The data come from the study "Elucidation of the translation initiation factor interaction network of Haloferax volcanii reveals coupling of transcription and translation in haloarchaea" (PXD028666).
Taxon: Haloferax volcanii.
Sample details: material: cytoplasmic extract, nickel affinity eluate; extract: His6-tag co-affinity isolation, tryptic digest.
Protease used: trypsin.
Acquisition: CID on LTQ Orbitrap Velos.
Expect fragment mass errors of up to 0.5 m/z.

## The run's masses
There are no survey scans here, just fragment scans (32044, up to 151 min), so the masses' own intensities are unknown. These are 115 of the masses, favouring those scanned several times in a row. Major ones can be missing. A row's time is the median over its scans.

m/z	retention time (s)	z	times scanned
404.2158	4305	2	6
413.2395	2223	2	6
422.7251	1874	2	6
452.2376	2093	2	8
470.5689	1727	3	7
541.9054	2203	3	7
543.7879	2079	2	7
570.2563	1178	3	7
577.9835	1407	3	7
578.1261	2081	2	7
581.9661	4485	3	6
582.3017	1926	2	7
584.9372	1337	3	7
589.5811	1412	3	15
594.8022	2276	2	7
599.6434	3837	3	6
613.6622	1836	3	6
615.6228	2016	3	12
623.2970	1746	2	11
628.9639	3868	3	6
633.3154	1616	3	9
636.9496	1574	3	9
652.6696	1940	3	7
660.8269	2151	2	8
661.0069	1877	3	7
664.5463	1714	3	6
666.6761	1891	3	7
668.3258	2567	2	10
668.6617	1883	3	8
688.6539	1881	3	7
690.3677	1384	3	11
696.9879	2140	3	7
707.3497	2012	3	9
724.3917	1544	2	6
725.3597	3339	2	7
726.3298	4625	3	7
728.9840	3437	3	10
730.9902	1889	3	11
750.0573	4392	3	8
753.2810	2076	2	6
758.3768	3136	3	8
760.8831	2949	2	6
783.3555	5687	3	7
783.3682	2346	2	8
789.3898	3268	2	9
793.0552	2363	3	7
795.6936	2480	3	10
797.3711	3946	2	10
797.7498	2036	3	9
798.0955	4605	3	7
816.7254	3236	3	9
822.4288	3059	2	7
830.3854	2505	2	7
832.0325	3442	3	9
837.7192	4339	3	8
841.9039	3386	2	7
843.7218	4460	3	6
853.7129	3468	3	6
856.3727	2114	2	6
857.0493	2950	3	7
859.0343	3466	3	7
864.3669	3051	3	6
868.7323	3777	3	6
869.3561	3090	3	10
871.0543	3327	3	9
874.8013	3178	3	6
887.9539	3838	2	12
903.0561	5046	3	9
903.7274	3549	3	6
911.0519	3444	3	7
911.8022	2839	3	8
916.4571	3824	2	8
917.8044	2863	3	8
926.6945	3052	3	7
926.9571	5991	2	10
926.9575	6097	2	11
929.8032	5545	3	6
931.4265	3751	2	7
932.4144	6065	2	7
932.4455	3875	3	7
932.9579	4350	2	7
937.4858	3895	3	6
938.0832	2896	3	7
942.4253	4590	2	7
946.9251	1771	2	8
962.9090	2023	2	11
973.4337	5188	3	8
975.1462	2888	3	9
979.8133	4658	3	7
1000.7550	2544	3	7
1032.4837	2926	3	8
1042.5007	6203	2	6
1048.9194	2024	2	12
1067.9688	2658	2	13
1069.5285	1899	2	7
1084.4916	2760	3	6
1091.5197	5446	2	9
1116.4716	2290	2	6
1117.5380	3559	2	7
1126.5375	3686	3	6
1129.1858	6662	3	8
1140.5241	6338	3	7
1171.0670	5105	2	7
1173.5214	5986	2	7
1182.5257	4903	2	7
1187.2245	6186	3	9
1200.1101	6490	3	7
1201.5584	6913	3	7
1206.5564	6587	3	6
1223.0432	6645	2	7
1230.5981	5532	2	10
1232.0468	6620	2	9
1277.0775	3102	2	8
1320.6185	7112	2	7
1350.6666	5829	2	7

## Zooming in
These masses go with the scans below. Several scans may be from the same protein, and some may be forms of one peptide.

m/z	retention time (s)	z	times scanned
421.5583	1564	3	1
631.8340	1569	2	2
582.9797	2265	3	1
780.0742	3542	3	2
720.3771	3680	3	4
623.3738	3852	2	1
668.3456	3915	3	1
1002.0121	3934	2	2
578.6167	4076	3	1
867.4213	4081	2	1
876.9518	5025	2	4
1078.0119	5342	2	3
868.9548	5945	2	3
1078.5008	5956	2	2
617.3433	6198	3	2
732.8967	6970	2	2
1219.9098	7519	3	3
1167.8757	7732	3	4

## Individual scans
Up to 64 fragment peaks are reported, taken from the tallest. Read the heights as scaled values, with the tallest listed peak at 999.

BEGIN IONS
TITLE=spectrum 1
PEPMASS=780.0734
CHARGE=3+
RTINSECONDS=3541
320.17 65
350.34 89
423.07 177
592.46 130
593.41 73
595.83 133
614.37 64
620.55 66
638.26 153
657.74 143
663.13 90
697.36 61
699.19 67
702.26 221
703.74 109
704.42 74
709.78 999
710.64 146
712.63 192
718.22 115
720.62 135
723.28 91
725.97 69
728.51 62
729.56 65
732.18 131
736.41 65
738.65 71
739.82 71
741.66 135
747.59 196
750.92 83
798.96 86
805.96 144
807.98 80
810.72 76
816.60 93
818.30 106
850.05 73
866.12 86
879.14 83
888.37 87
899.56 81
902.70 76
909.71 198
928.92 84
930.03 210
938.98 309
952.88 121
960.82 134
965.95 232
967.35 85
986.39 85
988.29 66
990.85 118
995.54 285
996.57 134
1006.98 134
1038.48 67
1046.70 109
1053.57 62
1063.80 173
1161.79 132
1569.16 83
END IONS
Leading candidate: VIHIEKSEGALDSDHINAVYK [high, 99%]
Peaks accounted for:
mz,ion
350.34,b_3
423.07,y_7^2
592.46,b_5
702.26,y_13^2
709.78,y_19^3
720.62,b_6
816.60,b_15^2
965.95,b_18^2
1046.70,y_9
1063.80,y_19^2
1161.79,y_10

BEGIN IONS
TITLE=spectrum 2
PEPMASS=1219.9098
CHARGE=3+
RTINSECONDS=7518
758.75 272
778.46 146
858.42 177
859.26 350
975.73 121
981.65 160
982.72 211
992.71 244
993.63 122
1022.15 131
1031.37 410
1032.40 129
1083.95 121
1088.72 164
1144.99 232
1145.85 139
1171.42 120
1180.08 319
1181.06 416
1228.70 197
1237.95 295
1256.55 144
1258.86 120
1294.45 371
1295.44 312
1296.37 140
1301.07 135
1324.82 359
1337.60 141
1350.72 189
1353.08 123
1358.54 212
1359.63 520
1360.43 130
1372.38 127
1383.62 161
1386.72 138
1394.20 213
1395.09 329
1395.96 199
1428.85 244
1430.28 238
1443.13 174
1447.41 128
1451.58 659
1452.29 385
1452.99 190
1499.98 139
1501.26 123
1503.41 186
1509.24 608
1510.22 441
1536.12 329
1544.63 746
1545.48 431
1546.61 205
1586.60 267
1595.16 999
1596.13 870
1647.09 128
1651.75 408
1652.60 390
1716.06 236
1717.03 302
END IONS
Leading candidate: NLELTADNAEDIANIVMDAEGHTIDVDQSTMRR [high, 99%]
Peaks accounted for:
mz,ion
778.46,y_6
858.42,y_15^2
981.65,y_17^2
992.71,y_8
993.63,y_8+i
1022.15,y_18-H2O^2
1031.37,y_18^2
1144.99,y_20^2
1180.08,y_21^2
1294.45,y_23^2
1324.82,b_25-H2O^2
1358.54,y_24^2
1383.62,b_26^2
1394.20,y_25^2
1451.58,y_26^2
1544.63,y_28^2
1595.16,y_29^2
1651.75,y_30^2
1716.06,y_31^2

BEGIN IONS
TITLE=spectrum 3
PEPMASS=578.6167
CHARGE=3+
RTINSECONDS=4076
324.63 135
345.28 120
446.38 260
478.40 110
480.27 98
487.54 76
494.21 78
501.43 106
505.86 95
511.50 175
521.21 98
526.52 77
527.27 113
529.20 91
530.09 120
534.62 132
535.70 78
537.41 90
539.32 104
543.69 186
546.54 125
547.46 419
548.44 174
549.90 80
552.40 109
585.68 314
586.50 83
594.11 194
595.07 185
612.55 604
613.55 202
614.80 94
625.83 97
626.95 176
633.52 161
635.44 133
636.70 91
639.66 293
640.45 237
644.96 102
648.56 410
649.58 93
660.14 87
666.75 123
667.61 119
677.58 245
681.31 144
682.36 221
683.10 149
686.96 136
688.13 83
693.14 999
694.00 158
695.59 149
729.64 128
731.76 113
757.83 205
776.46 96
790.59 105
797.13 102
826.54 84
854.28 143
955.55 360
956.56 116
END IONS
Leading candidate: EFTDHVDEITTTAVR [high, 99%]
Peaks accounted for:
mz,ion
345.28,y_3
446.38,y_4
487.54,b_8^2
494.21,y_9-H2O^2
547.46,y_5
548.44,y_5+i
585.68,b_10-H2O^2
612.55,y_11-H2O^2 or b_5-H2O
644.96,b_11^2
648.56,y_6
649.58,y_6+i
695.59,b_12^2

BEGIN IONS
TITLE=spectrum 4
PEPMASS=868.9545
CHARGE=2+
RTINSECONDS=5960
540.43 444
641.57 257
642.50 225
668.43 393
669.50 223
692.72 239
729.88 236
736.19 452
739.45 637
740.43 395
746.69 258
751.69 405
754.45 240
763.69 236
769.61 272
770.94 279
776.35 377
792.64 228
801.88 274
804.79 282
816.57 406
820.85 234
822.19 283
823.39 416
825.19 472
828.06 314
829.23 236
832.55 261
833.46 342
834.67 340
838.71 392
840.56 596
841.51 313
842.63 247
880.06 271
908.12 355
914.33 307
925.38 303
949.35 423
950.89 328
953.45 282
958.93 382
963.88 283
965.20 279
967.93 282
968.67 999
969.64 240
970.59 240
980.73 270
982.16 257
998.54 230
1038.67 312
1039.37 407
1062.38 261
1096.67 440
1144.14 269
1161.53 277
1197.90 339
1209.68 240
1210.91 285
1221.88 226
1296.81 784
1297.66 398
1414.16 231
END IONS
Leading candidate: EVLVSLQQTAQYAMR [high, 99%]
Peaks accounted for:
mz,ion
540.43,y_4
641.57,b_6
668.43,y_5
669.50,y_5+i
739.45,y_6
740.43,y_6+i
769.61,b_7
804.79,y_14^2
840.56,y_7
841.51,y_7+i
968.67,y_8
969.64,y_8+i
980.73,b_9-H2O
1096.67,y_9
1197.90,b_11
1209.68,y_10
1296.81,y_11
1297.66,y_11+i

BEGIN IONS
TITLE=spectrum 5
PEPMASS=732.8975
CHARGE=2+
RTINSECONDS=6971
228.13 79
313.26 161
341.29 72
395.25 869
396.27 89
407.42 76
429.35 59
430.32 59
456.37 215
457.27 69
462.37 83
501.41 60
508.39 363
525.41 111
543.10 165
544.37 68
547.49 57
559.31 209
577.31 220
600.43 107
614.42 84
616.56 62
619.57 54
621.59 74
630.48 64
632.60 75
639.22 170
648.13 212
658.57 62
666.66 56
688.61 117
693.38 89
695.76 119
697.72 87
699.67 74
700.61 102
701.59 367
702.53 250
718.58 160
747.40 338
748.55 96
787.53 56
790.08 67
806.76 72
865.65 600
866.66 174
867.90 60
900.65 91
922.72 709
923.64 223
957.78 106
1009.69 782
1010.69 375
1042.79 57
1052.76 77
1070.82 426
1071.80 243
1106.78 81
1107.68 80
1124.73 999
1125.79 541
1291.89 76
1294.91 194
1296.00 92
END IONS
Leading candidate: AVGLDSGFPLIGYR [high, 99%]
Peaks accounted for:
mz,ion
228.13,b_3
313.26,a_4
341.29,b_4
395.25,y_3
396.27,y_3+i
456.37,b_5
457.27,b_5+i
508.39,y_4
525.41,b_6-H2O
600.43,b_7
619.57,y_11^2
621.59,y_5
639.22,y_12-H2O^2
648.13,y_12^2
688.61,y_13-H2O^2
697.72,y_13^2
700.61,y_6-H2O
718.58,y_6
747.40,b_8
748.55,b_8+i
865.65,y_7
866.66,y_7+i
922.72,y_8
923.64,y_8+i
957.78,b_10
1009.69,y_9
1010.69,y_9+i
1042.79,a_11
1052.76,b_11-H2O
1070.82,b_11
1071.80,b_11+i
1106.78,y_10-H2O
1124.73,y_10
1125.79,y_10+i
1294.91,y_12
1296.00,y_12+i

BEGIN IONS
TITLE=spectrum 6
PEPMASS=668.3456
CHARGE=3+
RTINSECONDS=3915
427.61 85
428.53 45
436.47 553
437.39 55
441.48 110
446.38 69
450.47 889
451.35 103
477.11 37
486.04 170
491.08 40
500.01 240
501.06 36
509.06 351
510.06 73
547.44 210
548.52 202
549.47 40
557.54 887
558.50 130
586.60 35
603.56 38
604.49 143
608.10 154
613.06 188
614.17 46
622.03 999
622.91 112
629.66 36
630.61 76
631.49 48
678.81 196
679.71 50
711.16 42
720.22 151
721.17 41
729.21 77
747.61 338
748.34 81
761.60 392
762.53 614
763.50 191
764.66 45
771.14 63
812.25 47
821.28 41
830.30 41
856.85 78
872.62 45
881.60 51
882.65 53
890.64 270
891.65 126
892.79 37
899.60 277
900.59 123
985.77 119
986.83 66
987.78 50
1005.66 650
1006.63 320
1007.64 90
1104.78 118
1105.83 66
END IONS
Leading candidate: IREFTDHVDEITTTAVR [high, 99%]
Peaks accounted for:
mz,ion
446.38,y_4
450.47,b_7^2
500.01,b_8^2
547.44,y_5
557.54,b_9^2
678.81,b_11^2 or y_12^2
720.22,b_12-H2O^2
761.60,y_7
762.53,b_6
763.50,b_6+i
872.62,y_8-H2O
881.60,b_7-H2O
890.64,y_8
891.65,y_8+i
899.60,b_7
900.59,b_7+i
1005.66,y_9
1006.63,y_9+i
1104.78,y_10
1105.83,y_10+i

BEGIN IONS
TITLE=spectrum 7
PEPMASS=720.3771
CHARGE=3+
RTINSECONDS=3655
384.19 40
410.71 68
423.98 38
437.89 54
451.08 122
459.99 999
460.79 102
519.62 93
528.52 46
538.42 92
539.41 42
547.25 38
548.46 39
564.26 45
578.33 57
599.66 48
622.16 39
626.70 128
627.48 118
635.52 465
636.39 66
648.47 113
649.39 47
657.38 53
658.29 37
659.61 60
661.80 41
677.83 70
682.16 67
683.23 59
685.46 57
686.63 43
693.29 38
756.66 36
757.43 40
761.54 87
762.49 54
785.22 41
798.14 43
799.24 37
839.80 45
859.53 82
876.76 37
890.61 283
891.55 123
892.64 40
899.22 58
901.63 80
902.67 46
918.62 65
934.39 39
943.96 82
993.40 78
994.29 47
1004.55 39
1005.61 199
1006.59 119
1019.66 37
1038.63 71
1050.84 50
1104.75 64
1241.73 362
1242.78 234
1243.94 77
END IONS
Compared with scan 6, this peptide measures about 156.09 Da heavier. The peaks in common include that scan's y_7, y_8, y_9 and y_10. Moved by the same mass, divided by the ion's charge: that scan's b_6 to 918.62 (b_7 here), b_9^2 to 635.52 (b_10^2 here).
Leading candidate: RIREFTDHVDEITTTAVR [high, 99%]
Peaks accounted for:
mz,ion
459.99,b_7^2
538.42,b_4-NH3 or b_13^3
626.70,b_10-H2O^2 or b_10-NH3^2
635.52,b_10^2
648.47,y_6
649.39,y_6+i
685.46,b_5-NH3
761.54,y_7
762.49,y_7+i
890.61,y_8
891.55,y_8+i
918.62,b_7
943.96,b_16^2
1005.61,y_9
1006.59,y_9+i
1038.63,b_8-NH3
1104.75,y_10
1241.73,y_11
1242.78,y_11+i

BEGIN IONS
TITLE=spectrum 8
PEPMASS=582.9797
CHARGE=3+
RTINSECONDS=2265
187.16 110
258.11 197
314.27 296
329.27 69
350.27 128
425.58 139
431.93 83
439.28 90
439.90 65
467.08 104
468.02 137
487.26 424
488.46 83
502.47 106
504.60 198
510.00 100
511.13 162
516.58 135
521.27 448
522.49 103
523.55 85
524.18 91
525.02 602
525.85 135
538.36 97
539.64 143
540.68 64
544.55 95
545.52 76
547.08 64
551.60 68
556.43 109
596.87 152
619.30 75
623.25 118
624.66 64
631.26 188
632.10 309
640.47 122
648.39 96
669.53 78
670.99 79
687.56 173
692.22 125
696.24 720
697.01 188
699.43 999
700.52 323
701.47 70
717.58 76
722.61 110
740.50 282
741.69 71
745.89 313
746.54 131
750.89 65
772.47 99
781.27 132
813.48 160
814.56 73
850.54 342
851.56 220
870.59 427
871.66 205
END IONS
Leading candidate: GEAVKALAHGNPDLAQR [high, 99%]
Peaks accounted for:
mz,ion
187.16,b_2
258.11,b_3
329.27,a_4
350.27,y_6^2 or b_11^3
439.28,b_9^2
468.02,b_10^2
487.26,y_4
488.46,y_4+i
504.60,y_9^2
521.27,y_15^3
525.02,b_11^2
538.36,b_6-H2O
556.43,b_6
632.10,y_12^2
669.53,b_7
687.56,b_14^2
696.24,y_13^2
699.43,y_6
700.52,y_6+i
740.50,b_8
741.69,b_8+i
745.89,y_14^2
781.27,y_15^2
813.48,y_7
814.56,y_7+i
870.59,y_8
871.66,y_8+i

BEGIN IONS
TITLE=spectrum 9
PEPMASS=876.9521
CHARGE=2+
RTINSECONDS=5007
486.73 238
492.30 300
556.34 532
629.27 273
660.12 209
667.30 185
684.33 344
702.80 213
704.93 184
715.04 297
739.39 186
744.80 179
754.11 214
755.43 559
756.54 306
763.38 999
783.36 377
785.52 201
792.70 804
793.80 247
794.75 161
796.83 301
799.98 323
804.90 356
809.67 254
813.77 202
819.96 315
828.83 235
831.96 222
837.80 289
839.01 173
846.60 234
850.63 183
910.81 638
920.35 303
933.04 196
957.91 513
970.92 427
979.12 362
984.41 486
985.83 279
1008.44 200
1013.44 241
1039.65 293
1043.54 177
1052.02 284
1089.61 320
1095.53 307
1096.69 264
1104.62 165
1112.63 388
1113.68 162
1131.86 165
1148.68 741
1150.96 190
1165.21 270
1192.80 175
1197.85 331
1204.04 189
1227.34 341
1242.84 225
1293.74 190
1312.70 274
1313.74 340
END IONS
Compared with scan 4, this peptide measures about 16.00 Da heavier. The peaks in common include that scan's b_11. Moved by the same mass: scan 4's y_4 to 556.34, y_5 to 684.33, y_6 to 755.43, y_8 to 984.41, y_9 to 1112.63.
Leading candidate: EVLVSLQQTAQYAM(ox)R [high, 99%]
Peaks accounted for:
mz,ion
556.34,y_4
684.33,y_5
755.43,y_6
756.54,y_6+i
984.41,y_8
1112.63,y_9
1113.68,y_9+i
1197.85,b_11
1312.70,y_11

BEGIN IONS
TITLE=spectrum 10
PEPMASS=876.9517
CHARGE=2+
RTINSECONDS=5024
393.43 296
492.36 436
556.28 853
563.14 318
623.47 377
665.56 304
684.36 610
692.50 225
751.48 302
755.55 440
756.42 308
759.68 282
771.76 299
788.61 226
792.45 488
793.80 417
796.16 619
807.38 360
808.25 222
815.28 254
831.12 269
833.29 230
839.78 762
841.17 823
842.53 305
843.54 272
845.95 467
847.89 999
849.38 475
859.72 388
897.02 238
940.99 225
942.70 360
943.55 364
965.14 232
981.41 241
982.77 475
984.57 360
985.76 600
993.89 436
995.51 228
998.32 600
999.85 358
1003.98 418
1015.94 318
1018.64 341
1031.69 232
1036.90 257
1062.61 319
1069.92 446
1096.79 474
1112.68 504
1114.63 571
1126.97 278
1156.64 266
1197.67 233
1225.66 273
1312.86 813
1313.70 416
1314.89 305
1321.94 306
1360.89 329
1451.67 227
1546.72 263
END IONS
Same precursor as scan 9 and at about the same time. Shared peaks include scan 9's b_11, y_4, y_5, y_6, y_8, y_9 and y_11.
Leading candidate: EVLVSLQQTAQYAM(ox)R [high, 99%]
Peaks accounted for:
mz,ion
393.43,y_3
556.28,y_4
623.47,b_6-H2O
684.36,y_5
755.55,y_6
984.57,y_8
1069.92,b_10
1112.68,y_9
1197.67,b_11
1225.66,y_10
1312.86,y_11
1313.70,y_11+i
1360.89,b_12

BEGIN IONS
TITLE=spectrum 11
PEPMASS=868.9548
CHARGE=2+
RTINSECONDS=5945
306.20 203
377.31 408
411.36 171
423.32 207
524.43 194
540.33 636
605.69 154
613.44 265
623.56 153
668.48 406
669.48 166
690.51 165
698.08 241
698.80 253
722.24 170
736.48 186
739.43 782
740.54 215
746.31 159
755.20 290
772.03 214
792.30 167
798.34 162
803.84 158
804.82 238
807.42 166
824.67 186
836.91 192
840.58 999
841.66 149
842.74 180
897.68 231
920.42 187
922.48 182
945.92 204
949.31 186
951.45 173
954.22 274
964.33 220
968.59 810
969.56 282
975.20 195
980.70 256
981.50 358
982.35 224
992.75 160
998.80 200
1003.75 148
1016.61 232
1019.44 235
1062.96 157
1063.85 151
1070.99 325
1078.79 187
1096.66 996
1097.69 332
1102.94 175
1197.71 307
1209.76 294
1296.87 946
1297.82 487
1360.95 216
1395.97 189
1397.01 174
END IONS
The same precursor as scan 4 and at about the same time. Shared peaks include scan 4's y_5, y_6, y_7, y_8, y_9, y_10, y_11 and y_14^2.
Leading candidate: EVLVSLQQTAQYAMR [high, 99%]
Peaks accounted for:
mz,ion
306.20,y_2
377.31,y_3
423.32,b_4-H2O
540.33,y_4
605.69,y_10^2
613.44,a_6
623.56,b_6-H2O
668.48,y_5
669.48,y_5+i
739.43,y_6
740.54,y_6+i
755.20,y_13^2
804.82,y_14^2
840.58,y_7
841.66,y_7+i
897.68,b_8
968.59,y_8
969.56,y_8+i
980.70,b_9-H2O
998.80,b_9
1096.66,y_9
1097.69,y_9+i
1197.71,b_11
1209.76,y_10
1296.87,y_11
1297.82,y_11+i
1360.95,b_12
1395.97,y_12
1397.01,y_12+i

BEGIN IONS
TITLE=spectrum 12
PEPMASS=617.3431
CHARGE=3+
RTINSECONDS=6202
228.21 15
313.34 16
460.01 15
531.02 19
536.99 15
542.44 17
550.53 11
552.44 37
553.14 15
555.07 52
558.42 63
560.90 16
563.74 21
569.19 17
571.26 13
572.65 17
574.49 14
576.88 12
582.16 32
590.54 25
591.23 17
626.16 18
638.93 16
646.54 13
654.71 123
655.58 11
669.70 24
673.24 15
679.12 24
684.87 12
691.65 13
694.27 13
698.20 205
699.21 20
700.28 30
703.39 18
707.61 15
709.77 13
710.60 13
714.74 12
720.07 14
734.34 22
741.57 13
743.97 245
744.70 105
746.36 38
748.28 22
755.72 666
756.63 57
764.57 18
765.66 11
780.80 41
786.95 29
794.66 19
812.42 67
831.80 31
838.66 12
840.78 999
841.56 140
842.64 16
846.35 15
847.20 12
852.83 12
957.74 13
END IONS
Leading candidate: AVGLDSGFPLIGYRSVAK [high, 99%]
Peaks accounted for:
mz,ion
552.44,y_10^2
582.16,b_7-H2O
654.71,y_12^2
698.20,y_13^2
746.36,y_14-H2O^2
755.72,y_14^2
840.78,y_16^2

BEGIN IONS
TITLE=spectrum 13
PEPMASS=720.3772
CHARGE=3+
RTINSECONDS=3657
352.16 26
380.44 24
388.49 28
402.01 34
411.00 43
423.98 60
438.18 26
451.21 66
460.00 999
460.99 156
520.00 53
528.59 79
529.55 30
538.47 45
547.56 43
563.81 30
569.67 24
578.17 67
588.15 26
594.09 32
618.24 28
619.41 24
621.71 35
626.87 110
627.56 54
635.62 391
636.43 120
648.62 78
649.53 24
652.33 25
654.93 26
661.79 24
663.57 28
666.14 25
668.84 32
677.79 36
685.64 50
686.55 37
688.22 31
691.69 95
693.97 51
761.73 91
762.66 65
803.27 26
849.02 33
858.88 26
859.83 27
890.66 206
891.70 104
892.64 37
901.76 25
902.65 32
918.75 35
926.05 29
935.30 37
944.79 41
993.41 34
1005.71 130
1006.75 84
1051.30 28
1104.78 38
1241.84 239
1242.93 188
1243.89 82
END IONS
Same precursor as scan 7 and at about the same time. Shared peaks include that scan's b_7^2, b_10^2, y_6, y_7, y_8, y_9, y_10 and y_11.
Leading candidate: RIREFTDHVDEITTTAVR [high, 99%]
Peaks accounted for:
mz,ion
460.00,b_7^2
547.56,y_5
635.62,b_10^2
648.62,y_6
649.53,y_6+i
761.73,y_7
890.66,y_8
891.70,y_8+i
918.75,b_7
1005.71,y_9
1006.75,y_9+i
1104.78,y_10
1241.84,y_11
1242.93,y_11+i

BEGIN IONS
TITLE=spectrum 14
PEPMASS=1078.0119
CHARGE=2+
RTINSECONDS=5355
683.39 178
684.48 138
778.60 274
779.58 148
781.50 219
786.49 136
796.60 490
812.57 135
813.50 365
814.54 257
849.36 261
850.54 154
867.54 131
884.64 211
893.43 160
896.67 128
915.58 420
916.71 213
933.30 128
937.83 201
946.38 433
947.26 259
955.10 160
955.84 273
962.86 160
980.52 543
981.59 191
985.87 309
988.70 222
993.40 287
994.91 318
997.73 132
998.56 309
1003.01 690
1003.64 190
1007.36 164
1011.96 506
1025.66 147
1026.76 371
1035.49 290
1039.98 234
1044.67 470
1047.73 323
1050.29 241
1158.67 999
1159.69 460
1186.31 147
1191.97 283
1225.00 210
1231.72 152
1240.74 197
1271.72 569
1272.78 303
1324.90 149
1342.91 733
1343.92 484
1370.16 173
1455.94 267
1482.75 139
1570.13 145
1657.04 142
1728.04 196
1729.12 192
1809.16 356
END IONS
Leading candidate: NAEIASNLALNEESDHVTID [high, 99%]
Peaks accounted for:
mz,ion
683.39,b_7-NH3
786.49,y_7
796.60,b_8-NH3
813.50,b_8
867.54,b_9-NH3
884.64,b_9
915.58,y_8
916.71,y_8+i
955.10,b_18^2
985.87,y_18^2
997.73,b_10
1044.67,y_9
1158.67,y_10
1159.69,y_10+i
1240.74,b_12
1271.72,y_11
1272.78,y_11+i
1342.91,y_12
1343.92,y_12+i
1455.94,y_13
1657.04,y_15
1728.04,y_16
1729.12,y_16+i

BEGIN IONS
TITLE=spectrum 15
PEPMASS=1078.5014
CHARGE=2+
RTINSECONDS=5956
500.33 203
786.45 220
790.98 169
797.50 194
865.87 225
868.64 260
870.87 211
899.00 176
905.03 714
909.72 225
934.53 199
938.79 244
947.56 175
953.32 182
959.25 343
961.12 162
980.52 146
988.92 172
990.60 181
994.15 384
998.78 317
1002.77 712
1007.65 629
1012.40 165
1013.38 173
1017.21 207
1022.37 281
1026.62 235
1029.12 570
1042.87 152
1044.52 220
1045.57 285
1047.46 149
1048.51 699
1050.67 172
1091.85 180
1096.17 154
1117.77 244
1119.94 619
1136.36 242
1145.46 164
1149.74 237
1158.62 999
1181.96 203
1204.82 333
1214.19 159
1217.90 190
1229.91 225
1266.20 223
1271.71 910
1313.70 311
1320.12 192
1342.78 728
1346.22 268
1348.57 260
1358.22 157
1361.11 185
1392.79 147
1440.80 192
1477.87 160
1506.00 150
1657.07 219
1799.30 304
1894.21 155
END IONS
Against scan 14, the neutral mass is about 0.98 Da heavier. Shared peaks include scan 14's y_7, y_9, y_10, y_11, y_12 and y_15.
Leading candidate: N(deam)AEIASNLALNEESDHVTID [medium, 70%]; alternatively anything else [very low, 30%]
Peaks accounted for:
mz,ion
500.33,b_5
786.45,y_7
797.50,b_8-NH3
868.64,b_9-NH3
905.03,b_17^2
980.52,b_10-H2O
998.78,b_10
1012.40,b_19^2 or y_19-H2O^2
1026.62,y_9-H2O
1044.52,y_9
1158.62,y_10
1271.71,y_11
1342.78,y_12
1440.80,b_14-NH3
1657.07,y_15

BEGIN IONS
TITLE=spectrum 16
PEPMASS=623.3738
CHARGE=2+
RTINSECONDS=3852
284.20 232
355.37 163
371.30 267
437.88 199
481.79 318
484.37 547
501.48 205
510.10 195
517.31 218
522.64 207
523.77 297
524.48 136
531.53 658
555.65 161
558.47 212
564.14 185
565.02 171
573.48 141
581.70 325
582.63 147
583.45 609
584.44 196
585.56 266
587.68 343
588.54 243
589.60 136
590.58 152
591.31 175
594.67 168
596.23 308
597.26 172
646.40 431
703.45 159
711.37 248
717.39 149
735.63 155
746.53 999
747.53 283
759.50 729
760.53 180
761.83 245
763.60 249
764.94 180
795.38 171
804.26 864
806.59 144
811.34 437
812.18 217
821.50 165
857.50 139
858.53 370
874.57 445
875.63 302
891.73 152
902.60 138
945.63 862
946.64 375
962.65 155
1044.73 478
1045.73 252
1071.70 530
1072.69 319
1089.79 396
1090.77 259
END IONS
Leading candidate: AIVAQYVLGRR [high, 99%]
Peaks accounted for:
mz,ion
284.20,b_3
355.37,b_4
371.30,y_3-NH3
481.79,y_8^2
501.48,y_4
531.53,y_9^2
646.40,b_6
763.60,y_6
858.53,b_8
891.73,y_7
962.65,y_8
1071.70,b_10
1072.69,b_10+i

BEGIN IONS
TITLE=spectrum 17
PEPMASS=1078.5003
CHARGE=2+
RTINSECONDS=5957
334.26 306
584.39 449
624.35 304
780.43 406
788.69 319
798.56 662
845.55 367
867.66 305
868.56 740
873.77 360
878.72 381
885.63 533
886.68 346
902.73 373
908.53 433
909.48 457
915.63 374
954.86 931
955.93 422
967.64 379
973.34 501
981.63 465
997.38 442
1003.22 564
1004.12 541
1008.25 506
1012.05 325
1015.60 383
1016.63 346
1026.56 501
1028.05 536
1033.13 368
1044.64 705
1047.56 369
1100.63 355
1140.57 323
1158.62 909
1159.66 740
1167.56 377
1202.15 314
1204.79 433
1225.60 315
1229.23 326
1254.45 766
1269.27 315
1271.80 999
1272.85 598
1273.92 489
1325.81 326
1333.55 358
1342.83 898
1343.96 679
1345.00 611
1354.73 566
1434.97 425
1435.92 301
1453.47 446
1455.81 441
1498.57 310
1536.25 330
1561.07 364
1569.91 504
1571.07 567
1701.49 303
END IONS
Against scan 14, the neutral mass is about 0.98 Da heavier. Shared peaks include that scan's y_8, y_9, y_10, y_11, y_12 and y_13.
Leading candidate: NAEIASN(deam)LALNEESDHVTID [low, 60%]; alternatively N(deam)AEIASNLALNEESDHVTID [very low, 30%]
Peaks accounted for (top candidate):
mz,ion
584.39,y_5
868.56,b_9-NH3
885.63,b_9
886.68,b_9+i
915.63,y_8
1044.64,y_9
1158.62,y_10
1159.66,y_10+i
1271.80,y_11
1272.85,y_11+i
1342.83,y_12
1343.96,y_12+i
1455.81,y_13
1571.07,y_14

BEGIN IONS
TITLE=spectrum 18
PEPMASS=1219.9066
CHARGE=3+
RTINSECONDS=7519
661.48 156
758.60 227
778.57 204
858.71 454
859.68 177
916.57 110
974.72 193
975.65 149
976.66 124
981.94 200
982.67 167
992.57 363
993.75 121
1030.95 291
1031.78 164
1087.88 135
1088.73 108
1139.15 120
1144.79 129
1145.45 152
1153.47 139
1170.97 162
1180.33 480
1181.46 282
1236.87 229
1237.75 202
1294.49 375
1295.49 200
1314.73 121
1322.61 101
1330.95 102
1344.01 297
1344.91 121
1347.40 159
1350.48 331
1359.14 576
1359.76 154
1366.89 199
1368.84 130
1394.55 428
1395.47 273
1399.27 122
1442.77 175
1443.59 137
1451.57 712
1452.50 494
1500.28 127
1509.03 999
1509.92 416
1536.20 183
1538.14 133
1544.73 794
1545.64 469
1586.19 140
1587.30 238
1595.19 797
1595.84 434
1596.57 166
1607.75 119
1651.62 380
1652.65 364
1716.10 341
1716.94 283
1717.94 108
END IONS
Same precursor as scan 2 and at about the same time. Shared peaks include scan 2's y_18^2, y_20^2, y_21^2, y_23^2, y_25^2, y_26^2, y_29^2 and y_30^2.
Leading candidate: NLELTADNAEDIANIVMDAEGHTIDVDQSTMRR [high, 99%]
Peaks accounted for:
mz,ion
661.48,y_11^2
758.60,y_13^2
778.57,y_6
858.71,y_15^2
981.94,y_17^2
992.57,y_8
993.75,y_8+i
1030.95,y_18^2
1087.88,y_19^2
1144.79,y_20^2
1180.33,y_21^2
1236.87,y_22^2
1294.49,y_23^2
1394.55,y_25^2
1451.57,y_26^2
1509.03,y_27^2
1595.19,y_29^2
1651.62,y_30^2
1716.10,y_31^2 or y_15

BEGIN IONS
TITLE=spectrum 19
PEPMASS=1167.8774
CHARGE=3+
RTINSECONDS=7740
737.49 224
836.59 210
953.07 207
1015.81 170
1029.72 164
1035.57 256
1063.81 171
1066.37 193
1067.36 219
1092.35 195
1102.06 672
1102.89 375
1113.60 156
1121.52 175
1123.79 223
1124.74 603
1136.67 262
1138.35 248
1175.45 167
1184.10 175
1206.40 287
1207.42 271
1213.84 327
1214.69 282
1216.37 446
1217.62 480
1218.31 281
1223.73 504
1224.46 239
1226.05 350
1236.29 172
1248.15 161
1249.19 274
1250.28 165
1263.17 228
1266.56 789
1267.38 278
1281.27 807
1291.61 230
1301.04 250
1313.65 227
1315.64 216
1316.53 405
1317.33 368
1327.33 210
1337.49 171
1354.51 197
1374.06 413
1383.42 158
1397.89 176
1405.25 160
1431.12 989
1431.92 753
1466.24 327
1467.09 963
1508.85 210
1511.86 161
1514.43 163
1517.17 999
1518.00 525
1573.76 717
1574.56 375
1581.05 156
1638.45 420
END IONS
Against scan 18, this peptide measures about 156.09 Da lighter. Moved by the same mass, divided by the ion's charge: scan 18's y_8 to 836.59 (y_7 here), y_18^2 to 953.07 (y_17^2 here), y_20^2 to 1066.37 (y_19^2 here), y_21^2 to 1102.06 (y_20^2 here), y_23^2 to 1216.37 (y_22^2 here).
Leading candidate: NLELTADNAEDIANIVMDAEGHTIDVDQSTMR [fairly high, 90%]
Peaks accounted for:
mz,ion
737.49,y_6
836.59,y_7
953.07,y_17^2
1066.37,y_19^2
1102.06,y_20^2
1216.37,y_22^2
1316.53,y_24^2
1383.42,b_26^2
1431.12,y_26^2
1466.24,y_27^2
1517.17,y_28^2

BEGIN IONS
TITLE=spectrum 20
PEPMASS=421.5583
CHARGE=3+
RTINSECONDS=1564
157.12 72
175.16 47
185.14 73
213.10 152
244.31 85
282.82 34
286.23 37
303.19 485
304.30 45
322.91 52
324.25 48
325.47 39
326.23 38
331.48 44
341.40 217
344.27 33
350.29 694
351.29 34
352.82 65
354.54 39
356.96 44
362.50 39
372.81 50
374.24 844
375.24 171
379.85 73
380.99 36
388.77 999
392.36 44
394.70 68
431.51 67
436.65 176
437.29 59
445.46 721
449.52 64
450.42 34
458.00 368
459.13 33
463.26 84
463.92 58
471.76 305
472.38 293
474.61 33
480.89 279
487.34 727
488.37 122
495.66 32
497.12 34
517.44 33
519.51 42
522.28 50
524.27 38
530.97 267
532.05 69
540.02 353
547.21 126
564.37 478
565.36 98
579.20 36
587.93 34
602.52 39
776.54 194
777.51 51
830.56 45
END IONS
Relative to scan 8, the neutral mass is about 484.26 Da lighter. The peaks in common include that scan's y_4. Moved by the same mass, divided by the ion's charge: scan 8's b_7 to 185.14 (b_2 here), b_11^2 to 282.82 (b_6^2 here), b_14^2 to 445.46 (b_9^2 here).
Leading candidate: ALAHGNPDLAQR [high, 99%]
Peaks accounted for:
mz,ion
175.16,y_1
185.14,b_2
244.31,y_4^2
282.82,b_6^2
286.23,y_2-NH3
303.19,y_2
341.40,y_6-H2O^2
350.29,y_6^2
374.24,y_3
388.77,b_8^2
436.65,b_9-H2O^2 or b_9-NH3^2
445.46,b_9^2
471.76,b_10-H2O^2
480.89,b_10^2
487.34,y_4
488.37,y_4+i
530.97,y_10-H2O^2
540.02,y_10^2
564.37,b_6
565.36,b_6+i
776.54,b_8
777.51,b_8+i

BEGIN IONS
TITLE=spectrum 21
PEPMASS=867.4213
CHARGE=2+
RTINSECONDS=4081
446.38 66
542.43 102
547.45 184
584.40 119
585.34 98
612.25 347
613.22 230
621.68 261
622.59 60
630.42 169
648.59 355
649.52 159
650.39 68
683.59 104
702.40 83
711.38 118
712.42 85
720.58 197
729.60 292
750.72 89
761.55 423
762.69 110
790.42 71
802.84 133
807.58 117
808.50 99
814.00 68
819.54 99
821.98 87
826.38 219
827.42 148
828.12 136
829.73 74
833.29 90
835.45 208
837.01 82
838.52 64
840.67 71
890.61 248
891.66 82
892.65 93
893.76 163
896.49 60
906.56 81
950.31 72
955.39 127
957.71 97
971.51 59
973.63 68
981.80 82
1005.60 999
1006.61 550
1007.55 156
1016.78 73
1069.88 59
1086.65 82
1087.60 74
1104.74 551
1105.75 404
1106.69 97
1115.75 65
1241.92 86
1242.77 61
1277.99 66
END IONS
Same neutral mass as scan 3, at another charge and at about the same time. Recurring here: that scan's y_4, y_5 and y_6.
Leading candidate: EFTDHVDEITTTAVR [high, 99%]
Peaks accounted for:
mz,ion
446.38,y_4
547.45,y_5
621.68,y_11^2
630.42,b_5
648.59,y_6
649.52,y_6+i
711.38,b_6-H2O
729.60,b_6 or y_13^2
761.55,y_7
762.69,y_7+i
826.38,b_7-H2O
827.42,b_7-H2O+i
890.61,y_8
891.66,y_8+i
973.63,b_8
1005.60,y_9
1006.61,y_9+i
1086.65,b_9
1104.74,y_10
1105.75,y_10+i
1241.92,y_11
1242.77,y_11+i

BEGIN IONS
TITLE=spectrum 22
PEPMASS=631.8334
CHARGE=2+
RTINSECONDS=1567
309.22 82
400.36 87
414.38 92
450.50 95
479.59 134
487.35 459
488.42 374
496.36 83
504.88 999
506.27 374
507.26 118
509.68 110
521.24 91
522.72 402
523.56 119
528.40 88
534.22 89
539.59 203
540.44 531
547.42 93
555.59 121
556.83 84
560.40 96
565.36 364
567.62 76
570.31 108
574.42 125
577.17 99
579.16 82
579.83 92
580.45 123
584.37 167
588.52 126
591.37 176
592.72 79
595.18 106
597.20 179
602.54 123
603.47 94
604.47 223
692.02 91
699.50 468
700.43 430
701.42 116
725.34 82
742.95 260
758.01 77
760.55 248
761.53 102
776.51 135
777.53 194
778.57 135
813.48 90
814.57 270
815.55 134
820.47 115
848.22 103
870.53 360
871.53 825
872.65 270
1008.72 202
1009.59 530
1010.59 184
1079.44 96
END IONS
Relative to scan 8, the neutral mass is about 484.27 Da lighter. The peaks in common include that scan's y_4, y_6, y_7 and y_8.
Leading candidate: ALAHGNPDLAQR [high, 99%]
Peaks accounted for:
mz,ion
450.50,b_5
487.35,y_4
547.42,b_6-NH3
584.37,y_5-H2O
602.54,y_5
699.50,y_6
776.51,b_8
813.48,y_7
870.53,y_8
871.53,b_9-H2O
872.65,b_9-H2O+i

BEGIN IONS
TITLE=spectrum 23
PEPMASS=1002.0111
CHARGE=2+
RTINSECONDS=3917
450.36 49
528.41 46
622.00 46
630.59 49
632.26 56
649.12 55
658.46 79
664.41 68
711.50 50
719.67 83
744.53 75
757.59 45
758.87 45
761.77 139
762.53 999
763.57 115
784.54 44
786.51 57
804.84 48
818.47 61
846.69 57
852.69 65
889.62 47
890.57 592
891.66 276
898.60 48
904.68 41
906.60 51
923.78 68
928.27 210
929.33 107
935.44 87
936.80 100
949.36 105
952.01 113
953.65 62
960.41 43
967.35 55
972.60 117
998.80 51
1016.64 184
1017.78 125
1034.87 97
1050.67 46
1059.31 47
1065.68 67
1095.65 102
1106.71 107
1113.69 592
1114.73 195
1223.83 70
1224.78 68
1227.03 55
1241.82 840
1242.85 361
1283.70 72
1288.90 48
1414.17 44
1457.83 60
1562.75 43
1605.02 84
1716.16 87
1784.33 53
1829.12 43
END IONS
Same neutral mass as scan 6, at another charge and at about the same time. Shared peaks include that scan's b_6, y_7 and y_8.
Leading candidate: IREFTDHVDEITTTAVR [fairly high, 90%]
Peaks accounted for:
mz,ion
528.41,b_4-H2O
761.77,y_7
762.53,b_6
763.57,b_6+i
890.57,y_8
891.66,y_8+i
936.80,y_16-H2O^2
998.80,b_8
1095.65,b_9-H2O
1113.69,b_9
1114.73,b_9+i
1223.83,y_11-H2O
1241.82,y_11
1242.85,y_11+i
1457.83,y_13
1605.02,y_14
1829.12,b_16

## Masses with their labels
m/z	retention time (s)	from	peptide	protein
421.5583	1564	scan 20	ALAHGNPDLAQR	AbrB/MazE/SpoVT family DNA-binding domain-containing protein (A0A558GDY4)
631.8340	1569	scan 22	ALAHGNPDLAQR	AbrB/MazE/SpoVT family DNA-binding domain-containing protein (A0A558GDY4)
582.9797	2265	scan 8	GEAVKALAHGNPDLAQR	AbrB/MazE/SpoVT family DNA-binding domain-containing protein (A0A558GDY4)
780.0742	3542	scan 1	VIHIEKSEGALDSDHINAVYK	AbrB/MazE/SpoVT family DNA-binding domain-containing protein (A0A558GDY4)
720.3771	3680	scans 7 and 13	RIREFTDHVDEITTTAVR	AbrB/MazE/SpoVT family DNA-binding domain-containing protein (A0A558GDY4)
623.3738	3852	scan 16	AIVAQYVLGRR	AbrB/MazE/SpoVT family DNA-binding domain-containing protein (A0A558GDY4)
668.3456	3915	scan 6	IREFTDHVDEITTTAVR	AbrB/MazE/SpoVT family DNA-binding domain-containing protein (A0A558GDY4)
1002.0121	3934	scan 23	IREFTDHVDEITTTAVR	AbrB/MazE/SpoVT family DNA-binding domain-containing protein (A0A558GDY4)
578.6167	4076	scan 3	EFTDHVDEITTTAVR	AbrB/MazE/SpoVT family DNA-binding domain-containing protein (A0A558GDY4)
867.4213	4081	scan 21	EFTDHVDEITTTAVR	AbrB/MazE/SpoVT family DNA-binding domain-containing protein (A0A558GDY4)
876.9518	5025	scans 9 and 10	EVLVSLQQTAQYAM(ox)R	AbrB/MazE/SpoVT family DNA-binding domain-containing protein (A0A558GDY4)
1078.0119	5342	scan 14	NAEIASNLALNEESDHVTID	AbrB/MazE/SpoVT family DNA-binding domain-containing protein (A0A558GDY4)
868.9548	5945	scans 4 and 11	EVLVSLQQTAQYAMR	AbrB/MazE/SpoVT family DNA-binding domain-containing protein (A0A558GDY4)
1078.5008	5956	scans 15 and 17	N(deam)AEIASNLALNEESDHVTID (uncertain)	AbrB/MazE/SpoVT family DNA-binding domain-containing protein (A0A558GDY4), if the peptide is right
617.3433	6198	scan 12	AVGLDSGFPLIGYRSVAK	AbrB/MazE/SpoVT family DNA-binding domain-containing protein (A0A558GDY4)
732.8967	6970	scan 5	AVGLDSGFPLIGYR	AbrB/MazE/SpoVT family DNA-binding domain-containing protein (A0A558GDY4)
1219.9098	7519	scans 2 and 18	NLELTADNAEDIANIVMDAEGHTIDVDQSTMRR	AbrB/MazE/SpoVT family DNA-binding domain-containing protein (A0A558GDY4)
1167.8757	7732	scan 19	NLELTADNAEDIANIVMDAEGHTIDVDQSTMR	AbrB/MazE/SpoVT family DNA-binding domain-containing protein (A0A558GDY4)

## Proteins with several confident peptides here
- Scans 1, 2, 3, 4, 5, 6, 7, 8, 9, 10, 11, 12, 13, 14, 16, 17, 18, 19, 20, 21, 22 and 23: 13 peptides of AbrB/MazE/SpoVT family DNA-binding domain-containing protein (FQA18_03420, A0A558GDY4). These scans cover residues 73-104, 151-167, 198-265 and 309-343 of its 343 residues. Scan 15 may belong here too.